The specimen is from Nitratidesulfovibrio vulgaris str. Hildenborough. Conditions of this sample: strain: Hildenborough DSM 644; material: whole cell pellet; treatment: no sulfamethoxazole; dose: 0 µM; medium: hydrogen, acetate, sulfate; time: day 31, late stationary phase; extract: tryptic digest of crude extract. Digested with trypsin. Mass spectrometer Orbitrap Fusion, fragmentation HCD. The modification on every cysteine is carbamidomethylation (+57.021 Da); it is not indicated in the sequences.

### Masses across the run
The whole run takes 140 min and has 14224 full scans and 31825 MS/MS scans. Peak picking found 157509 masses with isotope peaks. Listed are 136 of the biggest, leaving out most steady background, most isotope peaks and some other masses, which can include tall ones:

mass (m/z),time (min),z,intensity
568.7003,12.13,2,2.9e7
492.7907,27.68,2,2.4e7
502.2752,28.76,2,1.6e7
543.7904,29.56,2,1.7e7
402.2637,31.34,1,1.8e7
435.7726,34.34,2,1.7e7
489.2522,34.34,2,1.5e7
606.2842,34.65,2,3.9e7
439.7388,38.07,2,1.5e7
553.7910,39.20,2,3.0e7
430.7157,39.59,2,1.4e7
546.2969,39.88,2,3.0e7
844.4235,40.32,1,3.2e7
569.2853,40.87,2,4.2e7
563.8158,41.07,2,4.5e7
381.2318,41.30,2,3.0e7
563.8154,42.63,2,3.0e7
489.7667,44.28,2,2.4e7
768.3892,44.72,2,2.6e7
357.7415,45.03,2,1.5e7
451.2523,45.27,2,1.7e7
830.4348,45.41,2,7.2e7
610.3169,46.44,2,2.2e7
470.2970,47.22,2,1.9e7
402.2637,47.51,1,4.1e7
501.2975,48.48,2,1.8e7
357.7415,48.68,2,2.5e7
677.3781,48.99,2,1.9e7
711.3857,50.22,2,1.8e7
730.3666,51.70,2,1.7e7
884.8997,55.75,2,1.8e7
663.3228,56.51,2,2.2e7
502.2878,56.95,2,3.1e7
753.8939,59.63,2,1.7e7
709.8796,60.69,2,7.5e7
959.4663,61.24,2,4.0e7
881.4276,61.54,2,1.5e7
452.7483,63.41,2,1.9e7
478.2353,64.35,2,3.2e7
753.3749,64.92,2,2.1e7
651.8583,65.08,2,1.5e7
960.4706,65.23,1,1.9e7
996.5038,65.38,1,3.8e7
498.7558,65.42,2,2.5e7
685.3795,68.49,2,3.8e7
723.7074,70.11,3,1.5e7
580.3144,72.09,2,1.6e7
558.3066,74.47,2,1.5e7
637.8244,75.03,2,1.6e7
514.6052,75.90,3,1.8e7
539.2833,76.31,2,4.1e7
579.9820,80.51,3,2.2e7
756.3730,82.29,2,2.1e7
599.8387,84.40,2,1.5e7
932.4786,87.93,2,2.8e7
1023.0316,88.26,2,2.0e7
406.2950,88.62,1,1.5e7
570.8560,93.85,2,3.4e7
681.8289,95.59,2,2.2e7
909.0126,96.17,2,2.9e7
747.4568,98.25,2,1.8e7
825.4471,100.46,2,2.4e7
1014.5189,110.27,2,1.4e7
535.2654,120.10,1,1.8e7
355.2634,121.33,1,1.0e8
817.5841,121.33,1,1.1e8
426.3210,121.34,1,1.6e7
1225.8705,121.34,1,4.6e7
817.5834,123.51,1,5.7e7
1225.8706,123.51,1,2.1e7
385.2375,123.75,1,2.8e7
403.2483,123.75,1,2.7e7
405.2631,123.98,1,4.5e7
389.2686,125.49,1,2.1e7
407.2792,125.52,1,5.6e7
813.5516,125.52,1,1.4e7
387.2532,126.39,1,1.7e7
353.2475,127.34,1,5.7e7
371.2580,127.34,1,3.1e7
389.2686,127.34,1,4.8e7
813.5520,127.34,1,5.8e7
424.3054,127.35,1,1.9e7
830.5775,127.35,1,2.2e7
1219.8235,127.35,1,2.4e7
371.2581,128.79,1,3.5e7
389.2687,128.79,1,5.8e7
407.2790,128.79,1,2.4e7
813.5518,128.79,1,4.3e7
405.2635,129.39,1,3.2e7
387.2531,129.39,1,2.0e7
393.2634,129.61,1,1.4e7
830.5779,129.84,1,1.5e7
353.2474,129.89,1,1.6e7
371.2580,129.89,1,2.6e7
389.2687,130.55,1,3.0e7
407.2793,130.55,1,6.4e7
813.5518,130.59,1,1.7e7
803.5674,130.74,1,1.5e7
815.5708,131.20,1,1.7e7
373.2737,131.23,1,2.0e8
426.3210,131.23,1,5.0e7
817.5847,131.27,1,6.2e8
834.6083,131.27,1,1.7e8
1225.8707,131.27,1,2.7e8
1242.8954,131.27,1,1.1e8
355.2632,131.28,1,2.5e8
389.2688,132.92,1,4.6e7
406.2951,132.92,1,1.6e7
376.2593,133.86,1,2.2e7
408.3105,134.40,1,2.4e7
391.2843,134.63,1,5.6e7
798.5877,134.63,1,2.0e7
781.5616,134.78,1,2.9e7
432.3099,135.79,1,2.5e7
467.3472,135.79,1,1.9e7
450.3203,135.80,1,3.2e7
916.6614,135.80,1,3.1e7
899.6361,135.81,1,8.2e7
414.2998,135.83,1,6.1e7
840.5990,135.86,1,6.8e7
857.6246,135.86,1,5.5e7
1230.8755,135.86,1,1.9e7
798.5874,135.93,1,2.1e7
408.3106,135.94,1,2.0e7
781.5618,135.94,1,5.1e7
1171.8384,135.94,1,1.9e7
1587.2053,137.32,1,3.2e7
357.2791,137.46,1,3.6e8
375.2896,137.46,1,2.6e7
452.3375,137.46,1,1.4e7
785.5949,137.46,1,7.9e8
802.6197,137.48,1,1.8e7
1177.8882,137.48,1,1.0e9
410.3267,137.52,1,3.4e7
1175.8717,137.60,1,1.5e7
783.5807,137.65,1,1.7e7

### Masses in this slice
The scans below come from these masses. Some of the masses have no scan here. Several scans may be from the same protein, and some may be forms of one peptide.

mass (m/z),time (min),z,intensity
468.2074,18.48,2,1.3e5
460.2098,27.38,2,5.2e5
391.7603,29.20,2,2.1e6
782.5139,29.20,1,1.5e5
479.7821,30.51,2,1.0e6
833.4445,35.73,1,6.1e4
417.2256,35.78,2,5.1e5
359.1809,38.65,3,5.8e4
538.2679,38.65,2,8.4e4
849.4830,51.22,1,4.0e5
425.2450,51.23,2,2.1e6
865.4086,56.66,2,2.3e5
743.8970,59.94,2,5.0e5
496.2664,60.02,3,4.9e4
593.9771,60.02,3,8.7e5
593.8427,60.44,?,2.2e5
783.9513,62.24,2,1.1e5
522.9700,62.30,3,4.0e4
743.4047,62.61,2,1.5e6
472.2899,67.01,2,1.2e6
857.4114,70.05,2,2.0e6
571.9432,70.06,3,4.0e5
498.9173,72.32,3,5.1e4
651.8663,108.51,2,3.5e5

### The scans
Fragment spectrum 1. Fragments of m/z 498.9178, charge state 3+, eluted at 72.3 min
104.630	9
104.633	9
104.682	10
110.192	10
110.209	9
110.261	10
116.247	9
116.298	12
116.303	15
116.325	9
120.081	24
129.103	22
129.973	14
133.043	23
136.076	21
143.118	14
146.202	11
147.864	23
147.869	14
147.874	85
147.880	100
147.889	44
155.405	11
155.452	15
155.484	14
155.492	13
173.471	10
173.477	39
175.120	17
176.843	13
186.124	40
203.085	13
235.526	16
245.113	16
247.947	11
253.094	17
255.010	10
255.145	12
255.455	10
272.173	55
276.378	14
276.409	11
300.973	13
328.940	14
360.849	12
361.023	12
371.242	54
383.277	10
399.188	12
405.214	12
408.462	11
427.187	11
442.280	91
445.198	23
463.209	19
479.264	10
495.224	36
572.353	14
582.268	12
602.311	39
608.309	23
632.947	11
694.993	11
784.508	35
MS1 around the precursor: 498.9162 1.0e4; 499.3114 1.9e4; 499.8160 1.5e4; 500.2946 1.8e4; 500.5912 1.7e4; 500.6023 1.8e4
Proposed peptides:
#1 IEHDLLGDCAVPR (prob. 0.99)
Source protein: Aspartate ammonia-lyase, putative (DVU_1766, Q72B70)
Matched peaks: y4 442.280; y2 272.173; y3 371.242; y3 2+ 186.124; y5 602.311; b4 495.224; immonium C(cam) 133.043; b5 608.309; y1 175.120; y2-NH3 255.145; HDLL internal 479.264

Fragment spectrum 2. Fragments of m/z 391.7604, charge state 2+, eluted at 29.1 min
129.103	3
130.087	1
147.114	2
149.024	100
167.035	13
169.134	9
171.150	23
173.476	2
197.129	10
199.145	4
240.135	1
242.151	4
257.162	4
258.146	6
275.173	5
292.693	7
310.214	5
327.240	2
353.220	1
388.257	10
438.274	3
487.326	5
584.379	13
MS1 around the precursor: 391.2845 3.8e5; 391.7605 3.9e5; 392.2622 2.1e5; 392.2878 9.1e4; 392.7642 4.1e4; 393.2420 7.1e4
Proposed peptides:
#1 VVPVLQK (prob. 0.99)
Source protein: Large ribosomal subunit protein uL5 (rplE, Q72CG8)
Matched peaks: a2 171.150; y5 584.379; y3 388.257; y5 2+ 292.693; y2-NH3 258.146; y2 275.173; PVL internal 310.214; y4 487.326; b2 199.145; y2-H2O 257.162; PVLQ internal 438.274; y1-H2O 129.103; y1 147.114; y1-NH3 130.087

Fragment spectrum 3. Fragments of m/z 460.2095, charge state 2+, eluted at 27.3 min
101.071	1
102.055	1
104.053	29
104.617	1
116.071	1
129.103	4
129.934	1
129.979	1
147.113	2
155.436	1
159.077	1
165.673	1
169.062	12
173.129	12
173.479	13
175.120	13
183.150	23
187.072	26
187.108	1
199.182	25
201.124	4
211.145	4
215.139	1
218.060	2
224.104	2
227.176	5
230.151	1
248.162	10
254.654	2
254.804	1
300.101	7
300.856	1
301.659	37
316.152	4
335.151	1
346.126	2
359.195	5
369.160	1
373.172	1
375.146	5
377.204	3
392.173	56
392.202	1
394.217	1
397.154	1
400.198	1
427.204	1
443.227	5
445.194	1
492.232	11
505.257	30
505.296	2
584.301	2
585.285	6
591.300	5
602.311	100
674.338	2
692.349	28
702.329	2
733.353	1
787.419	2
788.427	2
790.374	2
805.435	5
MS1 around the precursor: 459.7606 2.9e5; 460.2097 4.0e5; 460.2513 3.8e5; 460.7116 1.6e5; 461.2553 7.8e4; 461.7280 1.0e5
Proposed peptides:
#1 EGMPIGCR (prob. 0.99)
Source protein: Large ribosomal subunit protein uL5 (rplE, Q72CG8)
Matched peaks: y5 602.311; y3 392.173; y5 2+ 301.659; y4 505.257; immonium M 104.053; b2 187.072; PI-CO internal 183.150; y1 175.120; b2-H2O 169.062; b3-H2O 300.101; y5-NH3 585.285; y3-NH3 375.146; PI internal 211.145; GC internal 218.060; y7 790.374; y6 733.353; b4-H2O 397.154; a1 102.055; a2 159.077; y2 335.151
Further peaks fit a co-eluting peptide: LLTVDETK, 2+, precursor 459.76. Ions: y1 147.113; b2 227.176; y2 248.162; y3 377.204; y4 492.232; y5 591.300; y6 692.349; y7 805.435

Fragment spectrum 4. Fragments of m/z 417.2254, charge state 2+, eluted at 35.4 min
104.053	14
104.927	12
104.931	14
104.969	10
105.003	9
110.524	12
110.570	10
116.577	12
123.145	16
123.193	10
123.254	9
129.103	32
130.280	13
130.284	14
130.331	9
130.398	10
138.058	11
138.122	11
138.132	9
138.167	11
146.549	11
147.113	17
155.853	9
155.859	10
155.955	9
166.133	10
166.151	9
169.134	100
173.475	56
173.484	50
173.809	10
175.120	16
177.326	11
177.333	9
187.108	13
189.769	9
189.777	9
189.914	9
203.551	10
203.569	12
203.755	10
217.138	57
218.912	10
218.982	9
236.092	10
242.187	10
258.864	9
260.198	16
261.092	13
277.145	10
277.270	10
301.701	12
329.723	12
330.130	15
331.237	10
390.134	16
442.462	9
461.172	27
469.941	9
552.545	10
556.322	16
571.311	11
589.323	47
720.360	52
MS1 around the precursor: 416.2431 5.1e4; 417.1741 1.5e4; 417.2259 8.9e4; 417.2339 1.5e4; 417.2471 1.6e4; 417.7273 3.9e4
Proposed peptides:
#1 LMEEALK (prob. 0.98)
Source protein: Large ribosomal subunit protein uL5 (rplE, Q72CG8)
Matched peaks: a2 217.138; y6 720.360; y5 589.323; y1-H2O 129.103; MEEA internal 461.172; y1 147.113; MEE internal 390.134; y2 260.198; EEA internal 330.130; immonium M 104.053; y5-H2O 571.311; y3 331.237; y2-H2O 242.187

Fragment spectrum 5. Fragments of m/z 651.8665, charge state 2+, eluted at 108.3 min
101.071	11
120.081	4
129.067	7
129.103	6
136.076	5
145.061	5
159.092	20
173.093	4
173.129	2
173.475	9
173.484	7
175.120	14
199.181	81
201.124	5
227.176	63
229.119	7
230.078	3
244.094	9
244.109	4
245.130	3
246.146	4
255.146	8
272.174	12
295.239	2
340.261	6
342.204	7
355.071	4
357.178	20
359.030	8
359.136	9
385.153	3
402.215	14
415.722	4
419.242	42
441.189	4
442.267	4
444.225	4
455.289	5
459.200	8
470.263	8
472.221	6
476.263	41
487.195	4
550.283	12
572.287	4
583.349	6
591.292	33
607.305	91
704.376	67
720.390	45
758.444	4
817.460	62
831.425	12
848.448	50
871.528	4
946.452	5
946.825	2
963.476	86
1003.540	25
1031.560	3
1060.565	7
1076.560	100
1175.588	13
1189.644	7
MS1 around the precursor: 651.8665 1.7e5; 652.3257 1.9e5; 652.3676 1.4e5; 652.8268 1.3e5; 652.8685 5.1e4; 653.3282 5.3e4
Proposed peptides:
#1 LLLDQLGMPFR (prob. 0.95)
Source protein: Large ribosomal subunit protein uL5 (rplE, Q72CG8)
Matched peaks: y9 1076.560; y5 607.305; y8 963.476; a2 199.181; b2 227.176; y7 848.448; y6 720.390; y3 419.242; LDQ internal 357.178; y3-NH3 402.215; y1 175.120; y4 550.283; y7-NH3 831.425; immonium Q 101.071; DQ internal 244.094; LLDQ internal 470.263; y10 1189.644; LD internal 229.119; LLD internal 342.204; b5 583.349; b3 340.261; y8-NH3 946.452; LD-CO internal 201.124; b4 455.289; immonium F 120.081; PF internal 245.130

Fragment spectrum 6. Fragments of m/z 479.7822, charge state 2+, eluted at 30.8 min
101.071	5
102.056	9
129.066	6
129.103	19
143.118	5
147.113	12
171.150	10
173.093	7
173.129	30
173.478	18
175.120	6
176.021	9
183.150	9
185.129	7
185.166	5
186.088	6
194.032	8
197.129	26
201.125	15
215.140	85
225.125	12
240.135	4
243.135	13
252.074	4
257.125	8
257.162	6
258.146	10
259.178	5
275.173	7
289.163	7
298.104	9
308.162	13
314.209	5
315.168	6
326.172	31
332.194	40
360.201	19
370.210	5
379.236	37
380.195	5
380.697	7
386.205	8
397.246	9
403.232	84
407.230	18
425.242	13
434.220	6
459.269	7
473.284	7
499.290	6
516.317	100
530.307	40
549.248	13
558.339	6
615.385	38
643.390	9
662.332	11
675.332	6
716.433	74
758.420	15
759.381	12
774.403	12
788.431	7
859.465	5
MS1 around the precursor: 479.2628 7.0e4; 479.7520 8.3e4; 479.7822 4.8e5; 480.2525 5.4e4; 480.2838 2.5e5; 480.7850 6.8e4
Proposed peptides:
#1 ELTVIAGQK (prob. 0.99)
Source protein: Large ribosomal subunit protein uL5 (rplE, Q72CG8)
Matched peaks: y5 516.317; a2 215.140; y4 403.232; y7 716.433; y3 332.194; y6 615.385; b3-H2O 326.172; TV-CO internal 173.129; y1-H2O 129.103; TV internal 201.125; b4-H2O 425.242; b2 243.135; b2-H2O 225.125; y1 147.113; y2-NH3 258.146; a1 102.056; AGQ internal 257.125; y4-NH3 386.205; y2 275.173; IA internal 185.129; y3-NH3 315.168; GQ internal 186.088; AG internal 129.066; y5-NH3 499.290; y2-H2O 257.162; LTV internal 314.209; IAGQ internal 370.210; immonium Q 101.071
Further peaks fit a co-eluting peptide: VVPIDMQR, 2+, precursor 479.26. Ions: y1 175.120; y3 434.220; y4 549.248; y5 662.332; y6 759.381

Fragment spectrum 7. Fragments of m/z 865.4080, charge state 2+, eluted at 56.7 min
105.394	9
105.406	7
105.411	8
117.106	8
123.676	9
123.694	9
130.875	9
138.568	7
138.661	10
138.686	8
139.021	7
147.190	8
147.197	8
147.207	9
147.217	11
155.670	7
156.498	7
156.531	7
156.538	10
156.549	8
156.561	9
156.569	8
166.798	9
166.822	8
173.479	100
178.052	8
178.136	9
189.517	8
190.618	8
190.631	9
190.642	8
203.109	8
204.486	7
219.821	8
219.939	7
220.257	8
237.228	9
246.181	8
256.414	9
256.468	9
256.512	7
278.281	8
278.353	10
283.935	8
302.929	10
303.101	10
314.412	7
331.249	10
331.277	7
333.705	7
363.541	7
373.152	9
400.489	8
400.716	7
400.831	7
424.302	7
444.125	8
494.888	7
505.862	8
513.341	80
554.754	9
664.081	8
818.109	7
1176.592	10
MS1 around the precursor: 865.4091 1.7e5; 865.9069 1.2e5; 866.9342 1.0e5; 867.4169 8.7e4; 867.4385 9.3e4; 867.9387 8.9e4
Proposed peptides:
#1 EFNYDSSM(+15.99)QVPGIVK (prob. 0.60)
#2 something unlisted (prob. 0.40)
Source protein: Large ribosomal subunit protein uL5 (rplE, Q72CG8), if the peptide is right
Matched peaks: y5 513.341; y11 1176.592; b3-H2O 373.152; y2 246.181

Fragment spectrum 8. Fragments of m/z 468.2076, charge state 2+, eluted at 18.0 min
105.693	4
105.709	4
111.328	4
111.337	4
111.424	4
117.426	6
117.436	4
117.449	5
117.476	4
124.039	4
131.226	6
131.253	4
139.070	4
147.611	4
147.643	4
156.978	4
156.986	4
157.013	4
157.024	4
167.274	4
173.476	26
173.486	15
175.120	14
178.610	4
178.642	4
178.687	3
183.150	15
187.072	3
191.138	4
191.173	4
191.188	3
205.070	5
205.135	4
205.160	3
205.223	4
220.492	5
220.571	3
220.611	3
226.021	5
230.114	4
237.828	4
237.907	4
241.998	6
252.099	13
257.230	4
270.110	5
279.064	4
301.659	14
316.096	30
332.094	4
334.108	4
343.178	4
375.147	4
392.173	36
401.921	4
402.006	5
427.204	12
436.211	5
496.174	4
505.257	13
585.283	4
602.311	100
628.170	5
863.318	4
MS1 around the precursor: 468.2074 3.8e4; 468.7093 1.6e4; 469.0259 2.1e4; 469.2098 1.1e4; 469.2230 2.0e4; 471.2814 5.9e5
Compared with scan 3, this peptide measures about 16.00 Da heavier. Recurring here: that scan's b2, y1, y3, y4, y5 and y5 2+.
Proposed peptides:
#1 EGM(+15.99)PIGCR (prob. 0.99)
Source protein: Large ribosomal subunit protein uL5 (rplE, Q72CG8)
Matched peaks: y5 602.311; y3 392.173; b3-H2O 316.096; y1 175.120; y5 2+ 301.659; y4 505.257; b3-CH4SO 270.110; prec-CH4SO 2+ 436.211; y5-NH3 585.283; y3-NH3 375.147; b3 334.108; b2 187.072

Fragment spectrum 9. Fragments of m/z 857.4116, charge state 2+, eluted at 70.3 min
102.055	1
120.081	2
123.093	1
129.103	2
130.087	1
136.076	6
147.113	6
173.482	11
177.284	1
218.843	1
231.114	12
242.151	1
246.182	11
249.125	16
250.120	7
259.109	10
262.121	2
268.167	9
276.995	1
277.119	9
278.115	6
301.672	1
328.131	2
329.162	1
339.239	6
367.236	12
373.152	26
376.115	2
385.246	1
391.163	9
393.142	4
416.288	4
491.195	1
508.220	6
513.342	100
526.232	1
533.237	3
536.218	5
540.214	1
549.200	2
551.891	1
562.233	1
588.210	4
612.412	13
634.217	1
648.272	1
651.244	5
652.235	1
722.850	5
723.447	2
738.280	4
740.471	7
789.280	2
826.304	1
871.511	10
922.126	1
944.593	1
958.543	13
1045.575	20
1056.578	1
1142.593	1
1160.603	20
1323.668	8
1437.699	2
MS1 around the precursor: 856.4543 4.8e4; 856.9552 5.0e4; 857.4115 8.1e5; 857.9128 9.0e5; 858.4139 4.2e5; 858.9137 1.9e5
Proposed peptides:
#1 EFNYDSSMQVPGIVK (prob. 0.99)
Source protein: Large ribosomal subunit protein uL5 (rplE, Q72CG8)
Matched peaks: y5 513.342; b3-H2O 373.152; y10 1045.575; y11 1160.603; a2 249.125; y6 612.412; y9 958.543; VPGI internal 367.236; y2 246.182; b2-H2O 259.109; y8 871.511; PGI internal 268.167; b2 277.119; b3 391.163; y12 1323.668; y7 740.471; NY-CO internal 250.120; y1 147.113; immonium Y 136.076; NY internal 278.115; b4-H2O 536.218; b5-H2O 651.244; y4 416.288; NYD internal 393.142; b6-H2O 738.280; y1-H2O 129.103; FN internal 262.121; y7-NH3 723.447; y13 1437.699; immonium F 120.081; y11-H2O 1142.593; FNYD internal 540.214; y1-NH3 130.087; a1 102.055

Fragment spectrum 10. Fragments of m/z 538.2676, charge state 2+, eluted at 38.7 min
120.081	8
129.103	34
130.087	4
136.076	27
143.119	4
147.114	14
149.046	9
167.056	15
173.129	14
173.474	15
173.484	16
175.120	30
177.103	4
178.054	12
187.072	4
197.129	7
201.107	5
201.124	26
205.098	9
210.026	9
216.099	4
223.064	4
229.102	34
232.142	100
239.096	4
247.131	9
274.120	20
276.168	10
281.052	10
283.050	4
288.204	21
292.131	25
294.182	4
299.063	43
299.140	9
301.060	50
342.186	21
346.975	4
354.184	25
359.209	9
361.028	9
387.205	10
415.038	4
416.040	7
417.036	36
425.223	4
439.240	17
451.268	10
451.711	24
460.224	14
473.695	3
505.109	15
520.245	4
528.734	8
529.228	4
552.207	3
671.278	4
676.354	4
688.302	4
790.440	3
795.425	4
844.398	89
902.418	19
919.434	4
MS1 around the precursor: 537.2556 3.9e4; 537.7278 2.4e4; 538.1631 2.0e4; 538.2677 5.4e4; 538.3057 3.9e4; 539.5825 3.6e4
Proposed peptides:
#1 GVPDRGFDGR (prob. 0.90)
Source protein: Large ribosomal subunit protein uL5 (rplE, Q72CG8)
Matched peaks: y2 232.142; b8 844.398; a2 129.103; y1 175.120; y6 2+ 354.184; y8-NH3 2+ 451.711; y8-NH3 902.418; y8 2+ 460.224; immonium F 120.081; y8 919.434

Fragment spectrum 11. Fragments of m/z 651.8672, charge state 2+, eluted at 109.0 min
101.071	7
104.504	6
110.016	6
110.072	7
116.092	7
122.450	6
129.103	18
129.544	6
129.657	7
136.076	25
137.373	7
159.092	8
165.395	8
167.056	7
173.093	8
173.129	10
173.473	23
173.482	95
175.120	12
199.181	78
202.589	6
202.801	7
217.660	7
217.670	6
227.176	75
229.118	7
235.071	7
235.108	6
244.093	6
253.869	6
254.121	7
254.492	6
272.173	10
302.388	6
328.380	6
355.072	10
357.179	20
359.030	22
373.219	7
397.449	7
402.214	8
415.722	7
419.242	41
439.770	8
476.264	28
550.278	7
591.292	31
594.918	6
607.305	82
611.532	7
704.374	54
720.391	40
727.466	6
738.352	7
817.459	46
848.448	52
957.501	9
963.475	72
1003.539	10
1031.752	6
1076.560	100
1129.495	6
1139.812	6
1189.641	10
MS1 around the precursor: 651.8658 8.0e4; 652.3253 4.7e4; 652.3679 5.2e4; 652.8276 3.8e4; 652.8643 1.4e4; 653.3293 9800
The same precursor as scan 5. Recurring here: scan 5's y3, y4, y5, y6, y7, y8, y9 and y10.
Proposed peptides:
#1 LLLDQLGMPFR (prob. 0.99)
Source protein: Large ribosomal subunit protein uL5 (rplE, Q72CG8)
Matched peaks: y9 1076.560; y5 607.305; a2 199.181; b2 227.176; y8 963.475; y7 848.448; y3 419.242; y6 720.391; LDQ internal 357.179; y1 175.120; y10 1189.641; y3-NH3 402.214; LD internal 229.118; immonium Q 101.071; y4 550.278; DQ internal 244.093

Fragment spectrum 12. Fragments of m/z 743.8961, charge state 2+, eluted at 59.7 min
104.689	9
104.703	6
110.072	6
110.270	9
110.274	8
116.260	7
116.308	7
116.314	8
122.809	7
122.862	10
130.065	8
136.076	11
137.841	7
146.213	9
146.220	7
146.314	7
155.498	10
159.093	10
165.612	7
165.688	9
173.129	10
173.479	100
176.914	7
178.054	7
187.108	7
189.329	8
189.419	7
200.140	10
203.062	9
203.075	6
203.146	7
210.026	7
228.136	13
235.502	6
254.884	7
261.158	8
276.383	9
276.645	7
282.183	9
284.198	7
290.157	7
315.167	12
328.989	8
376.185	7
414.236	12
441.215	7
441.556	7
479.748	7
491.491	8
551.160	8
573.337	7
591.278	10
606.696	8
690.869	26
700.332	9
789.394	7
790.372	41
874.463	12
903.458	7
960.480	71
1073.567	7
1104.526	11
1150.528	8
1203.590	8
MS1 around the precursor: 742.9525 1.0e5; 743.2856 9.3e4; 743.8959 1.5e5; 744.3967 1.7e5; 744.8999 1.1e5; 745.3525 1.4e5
Proposed peptides:
#1 VSLNIGLGAASQN(+0.98)NK (prob. 0.85)
#2 VSLNIGLGAASQNN(+0.98)K (prob. 0.10)
These differ only in where the modification sits.
Source protein: Large ribosomal subunit protein uL5 (rplE, Q72CG8)
Matched peaks, assuming the first: y10 960.480; y8 790.372; GLG internal 228.136; b4 414.236; SLN internal 315.167; y5 591.278; b3-H2O 282.183; y2 261.158; y3 376.185; b2 187.108; y11 1073.567; y9 903.458; IGL internal 284.198

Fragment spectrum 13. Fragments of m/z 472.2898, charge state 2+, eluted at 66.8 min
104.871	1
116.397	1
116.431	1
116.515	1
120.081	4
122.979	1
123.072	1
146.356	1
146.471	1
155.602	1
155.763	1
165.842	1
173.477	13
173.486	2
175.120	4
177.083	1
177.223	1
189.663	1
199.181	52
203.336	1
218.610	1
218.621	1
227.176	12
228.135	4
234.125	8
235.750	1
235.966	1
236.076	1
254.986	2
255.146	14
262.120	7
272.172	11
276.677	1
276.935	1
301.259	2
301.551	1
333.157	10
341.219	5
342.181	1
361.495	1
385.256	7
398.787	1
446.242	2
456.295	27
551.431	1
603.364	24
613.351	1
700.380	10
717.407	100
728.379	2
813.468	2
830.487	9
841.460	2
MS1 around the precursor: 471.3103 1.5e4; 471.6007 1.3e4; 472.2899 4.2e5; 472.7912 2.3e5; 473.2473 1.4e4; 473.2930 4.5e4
Proposed peptides:
#1 LINFALPR (prob. 0.99)
Source protein: Large ribosomal subunit protein uL5 (rplE, Q72CG8)
Matched peaks: y6 717.407; a2 199.181; y4 456.295; y5 603.364; y2-NH3 255.146; b2 227.176; y2 272.172; NFA internal 333.157; y6-NH3 700.380; y7 830.487; NF-CO internal 234.125; NF internal 262.120; y3 385.256; b3 341.219; y1 175.120; IN internal 228.135; immonium F 120.081; INFA internal 446.242; y7-NH3 813.468

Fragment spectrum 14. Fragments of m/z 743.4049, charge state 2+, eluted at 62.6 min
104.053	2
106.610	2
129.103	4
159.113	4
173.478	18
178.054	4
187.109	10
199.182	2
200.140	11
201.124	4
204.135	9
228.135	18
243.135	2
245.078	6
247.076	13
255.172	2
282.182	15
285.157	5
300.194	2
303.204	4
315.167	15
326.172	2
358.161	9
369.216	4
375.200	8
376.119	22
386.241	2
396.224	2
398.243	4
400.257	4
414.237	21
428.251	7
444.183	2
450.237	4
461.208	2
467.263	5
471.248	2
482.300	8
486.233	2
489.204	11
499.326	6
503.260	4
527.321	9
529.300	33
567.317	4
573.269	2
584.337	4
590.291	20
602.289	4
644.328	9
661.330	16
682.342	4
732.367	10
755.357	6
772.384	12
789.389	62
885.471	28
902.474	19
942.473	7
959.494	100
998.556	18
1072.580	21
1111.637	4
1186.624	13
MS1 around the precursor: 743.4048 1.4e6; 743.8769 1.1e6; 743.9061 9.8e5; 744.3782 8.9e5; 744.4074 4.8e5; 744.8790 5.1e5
Relative to scan 12, the neutral mass is about 0.98 Da lighter. The peaks in common include that scan's b2 and b4. Moved by the same mass: scan 12's y3 to 375.200, y5 to 590.291, y8 to 789.389, y9 to 902.474, y10 to 959.494.
Proposed peptides:
#1 VSLNIGLGAASQNNK (prob. 0.99)
Source protein: Large ribosomal subunit protein uL5 (rplE, Q72CG8)
Matched peaks: y10 959.494; y8 789.389; b4 414.237; y11 1072.580; y5 590.291; y9 902.474; LN internal 228.135; y6 661.330; SLN internal 315.167; b3-H2O 282.182; y12 1186.624; LN-CO internal 200.140; b2 187.109; y7 732.367; b5 527.321; y3 375.200; y10-NH3 942.473; SLNI internal 428.251; a5 499.326; NIG internal 285.157; SL internal 201.124; LNIG internal 398.243; y1-H2O 129.103; a2 159.113; b6-NH3 567.317; b6 584.337; y4 503.260; y10-H2O 2+ 471.248; a4 386.241; SQNN internal 444.183; y5-NH3 573.269; b3 300.194; y4-NH3 486.233; b4-H2O 396.224
Further peaks fit a co-eluting peptide: MDELLLQDPEVGK, 2+, precursor 743.88. Ions: y2 204.135; b2 247.076; y3 303.204; b3 376.119; b4 489.204; y5 529.300; b5 602.289; y6 644.328; y7 772.384; y8 885.471; y9 998.556; y10 1111.637

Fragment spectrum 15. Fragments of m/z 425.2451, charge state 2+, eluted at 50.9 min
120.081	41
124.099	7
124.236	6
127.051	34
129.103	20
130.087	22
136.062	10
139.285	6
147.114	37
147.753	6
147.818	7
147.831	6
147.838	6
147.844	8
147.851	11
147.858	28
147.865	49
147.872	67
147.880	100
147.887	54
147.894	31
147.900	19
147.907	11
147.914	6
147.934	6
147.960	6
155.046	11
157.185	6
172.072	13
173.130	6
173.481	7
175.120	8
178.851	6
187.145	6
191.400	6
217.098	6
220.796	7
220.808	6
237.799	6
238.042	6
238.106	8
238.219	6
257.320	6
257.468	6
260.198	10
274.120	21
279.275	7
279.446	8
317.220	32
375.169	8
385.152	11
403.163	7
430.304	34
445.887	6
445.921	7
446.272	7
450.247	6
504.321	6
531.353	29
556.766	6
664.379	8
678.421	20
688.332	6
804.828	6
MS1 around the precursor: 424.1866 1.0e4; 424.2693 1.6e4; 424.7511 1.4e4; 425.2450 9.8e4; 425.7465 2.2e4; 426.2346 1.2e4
Proposed peptides:
#1 GNFTLGIK (prob. 0.99)
Source protein: Large ribosomal subunit protein uL5 (rplE, Q72CG8)
Matched peaks: immonium F 120.081; y1 147.114; y4 430.304; y3 317.220; y5 531.353; y1-NH3 130.087; y6 678.421; y1-H2O 129.103; b2 172.072; b2-NH3 155.046; y2 260.198; b4-NH3 403.163

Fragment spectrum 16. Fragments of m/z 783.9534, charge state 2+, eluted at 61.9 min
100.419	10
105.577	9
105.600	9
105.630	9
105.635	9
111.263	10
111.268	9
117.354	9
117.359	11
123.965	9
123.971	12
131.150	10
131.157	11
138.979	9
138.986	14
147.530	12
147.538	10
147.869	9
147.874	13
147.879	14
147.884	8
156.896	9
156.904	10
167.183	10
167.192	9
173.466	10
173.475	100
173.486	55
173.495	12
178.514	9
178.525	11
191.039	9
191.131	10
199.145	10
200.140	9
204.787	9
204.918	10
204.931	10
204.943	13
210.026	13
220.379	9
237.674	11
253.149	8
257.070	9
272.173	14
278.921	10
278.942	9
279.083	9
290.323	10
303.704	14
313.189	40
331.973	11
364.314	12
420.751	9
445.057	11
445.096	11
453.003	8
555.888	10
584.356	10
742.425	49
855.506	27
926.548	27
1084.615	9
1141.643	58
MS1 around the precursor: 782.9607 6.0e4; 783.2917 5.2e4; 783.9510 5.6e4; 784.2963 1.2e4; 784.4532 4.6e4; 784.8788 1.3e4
Proposed peptides:
#1 VVNLGGTAIGTGIAAPR (prob. 0.99)
Source protein: Aspartate ammonia-lyase, putative (DVU_1766, Q72B70)
Matched peaks: y13 1141.643; y8 742.425; b3 313.189; y9 855.506; y10 926.548; y2 272.173; b2 199.145; y6 584.356; y12 1084.615

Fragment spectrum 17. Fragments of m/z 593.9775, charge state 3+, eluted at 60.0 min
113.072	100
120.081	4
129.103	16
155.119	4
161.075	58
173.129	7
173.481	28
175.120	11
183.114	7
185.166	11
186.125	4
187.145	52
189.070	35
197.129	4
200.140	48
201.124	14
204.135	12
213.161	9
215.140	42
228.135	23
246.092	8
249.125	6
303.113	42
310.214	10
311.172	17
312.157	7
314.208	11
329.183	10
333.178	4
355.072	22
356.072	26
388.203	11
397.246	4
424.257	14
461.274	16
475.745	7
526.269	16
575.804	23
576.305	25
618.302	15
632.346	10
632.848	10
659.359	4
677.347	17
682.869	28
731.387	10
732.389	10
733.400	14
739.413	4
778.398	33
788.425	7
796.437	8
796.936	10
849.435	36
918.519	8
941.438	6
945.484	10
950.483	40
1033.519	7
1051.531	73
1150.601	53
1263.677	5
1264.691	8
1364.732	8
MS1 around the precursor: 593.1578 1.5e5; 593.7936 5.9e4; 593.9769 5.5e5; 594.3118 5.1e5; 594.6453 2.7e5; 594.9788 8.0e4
Proposed peptides:
#1 GMNITIVTTATTDKEGK (prob. 0.99)
Source protein: Large ribosomal subunit protein uL5 (rplE, Q72CG8)
Matched peaks: y10 1051.531; a2 161.075; y11 1150.601; IT-CO internal 187.145; NI-CO internal 200.140; IT internal 215.140; b3 303.113; y9 950.483; y8 849.435; b2 189.070; y7 778.398; y13 2+ 682.869; y5 576.305; NI internal 228.135; y11 2+ 575.804; NIT-H2O internal 311.172; y6 677.347; y4 461.274; y1-H2O 129.103; y10 2+ 526.269; VT internal 201.124; y2 204.135; TIV internal 314.208; IV-CO internal 185.166; NIT internal 329.183; y15 2+ 13C 796.936; y12 2+ 13C 632.848; y12 2+ 632.346; IV internal 213.161; MN internal 246.092; y13 1364.732; y12 13C 1264.691; y15 2+ 796.437; VT-H2O internal 183.114; y10-H2O 1033.519; y9 2+ 475.745; VT-CO internal 173.129; y12 1263.677; y2-H2O 186.125; y14 2+ 739.413; IT-H2O internal 197.129; y3 333.178

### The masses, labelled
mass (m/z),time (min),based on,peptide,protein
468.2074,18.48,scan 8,EGM(+15.99)PIGCR,rplE
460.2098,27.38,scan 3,EGMPIGCR,rplE
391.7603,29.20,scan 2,VVPVLQK,rplE
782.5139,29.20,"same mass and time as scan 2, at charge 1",VVPVLQK,rplE
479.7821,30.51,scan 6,ELTVIAGQK,rplE
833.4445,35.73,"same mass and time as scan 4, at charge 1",LMEEALK,rplE
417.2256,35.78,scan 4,LMEEALK,rplE
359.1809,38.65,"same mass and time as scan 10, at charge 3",GVPDRGFDGR,rplE
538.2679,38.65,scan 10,GVPDRGFDGR,rplE
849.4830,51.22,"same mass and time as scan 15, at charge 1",GNFTLGIK,rplE
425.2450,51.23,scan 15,GNFTLGIK,rplE
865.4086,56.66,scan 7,EFNYDSSM(+15.99)QVPGIVK (uncertain),"rplE, if the peptide is right"
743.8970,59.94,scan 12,VSLNIGLGAASQN(+0.98)NK (site uncertain),rplE
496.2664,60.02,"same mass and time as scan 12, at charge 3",VSLNIGLGAASQN(+0.98)NK (site uncertain),rplE
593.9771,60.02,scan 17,GMNITIVTTATTDKEGK,rplE
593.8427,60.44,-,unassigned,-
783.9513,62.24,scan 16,VVNLGGTAIGTGIAAPR,"Aspartate ammonia-lyase, putative (Q72B70)"
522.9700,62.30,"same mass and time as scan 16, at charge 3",VVNLGGTAIGTGIAAPR,"Aspartate ammonia-lyase, putative (Q72B70)"
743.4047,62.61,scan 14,VSLNIGLGAASQNNK,rplE
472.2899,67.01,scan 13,LINFALPR,rplE
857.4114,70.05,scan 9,EFNYDSSMQVPGIVK,rplE
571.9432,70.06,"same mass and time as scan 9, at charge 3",EFNYDSSMQVPGIVK,rplE
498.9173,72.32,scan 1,IEHDLLGDCAVPR,"Aspartate ammonia-lyase, putative (Q72B70)"
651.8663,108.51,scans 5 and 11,LLLDQLGMPFR,rplE

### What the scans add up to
- Scans 1 and 16: 2 peptides of Aspartate ammonia-lyase, putative (DVU_1766, Q72B70). These scans cover residues 11-23 and 228-244 of its 470 residues.
- Scans 2, 3, 4, 5, 6, 8, 9, 10, 11, 12, 13, 14, 15 and 17: 11 peptides of Large ribosomal subunit protein uL5 (rplE, Q72CG8). These scans cover residues 12-64, 81-88, 103-110, 116-133 and 151-178 of its 179 residues. Scan 7 may belong here too.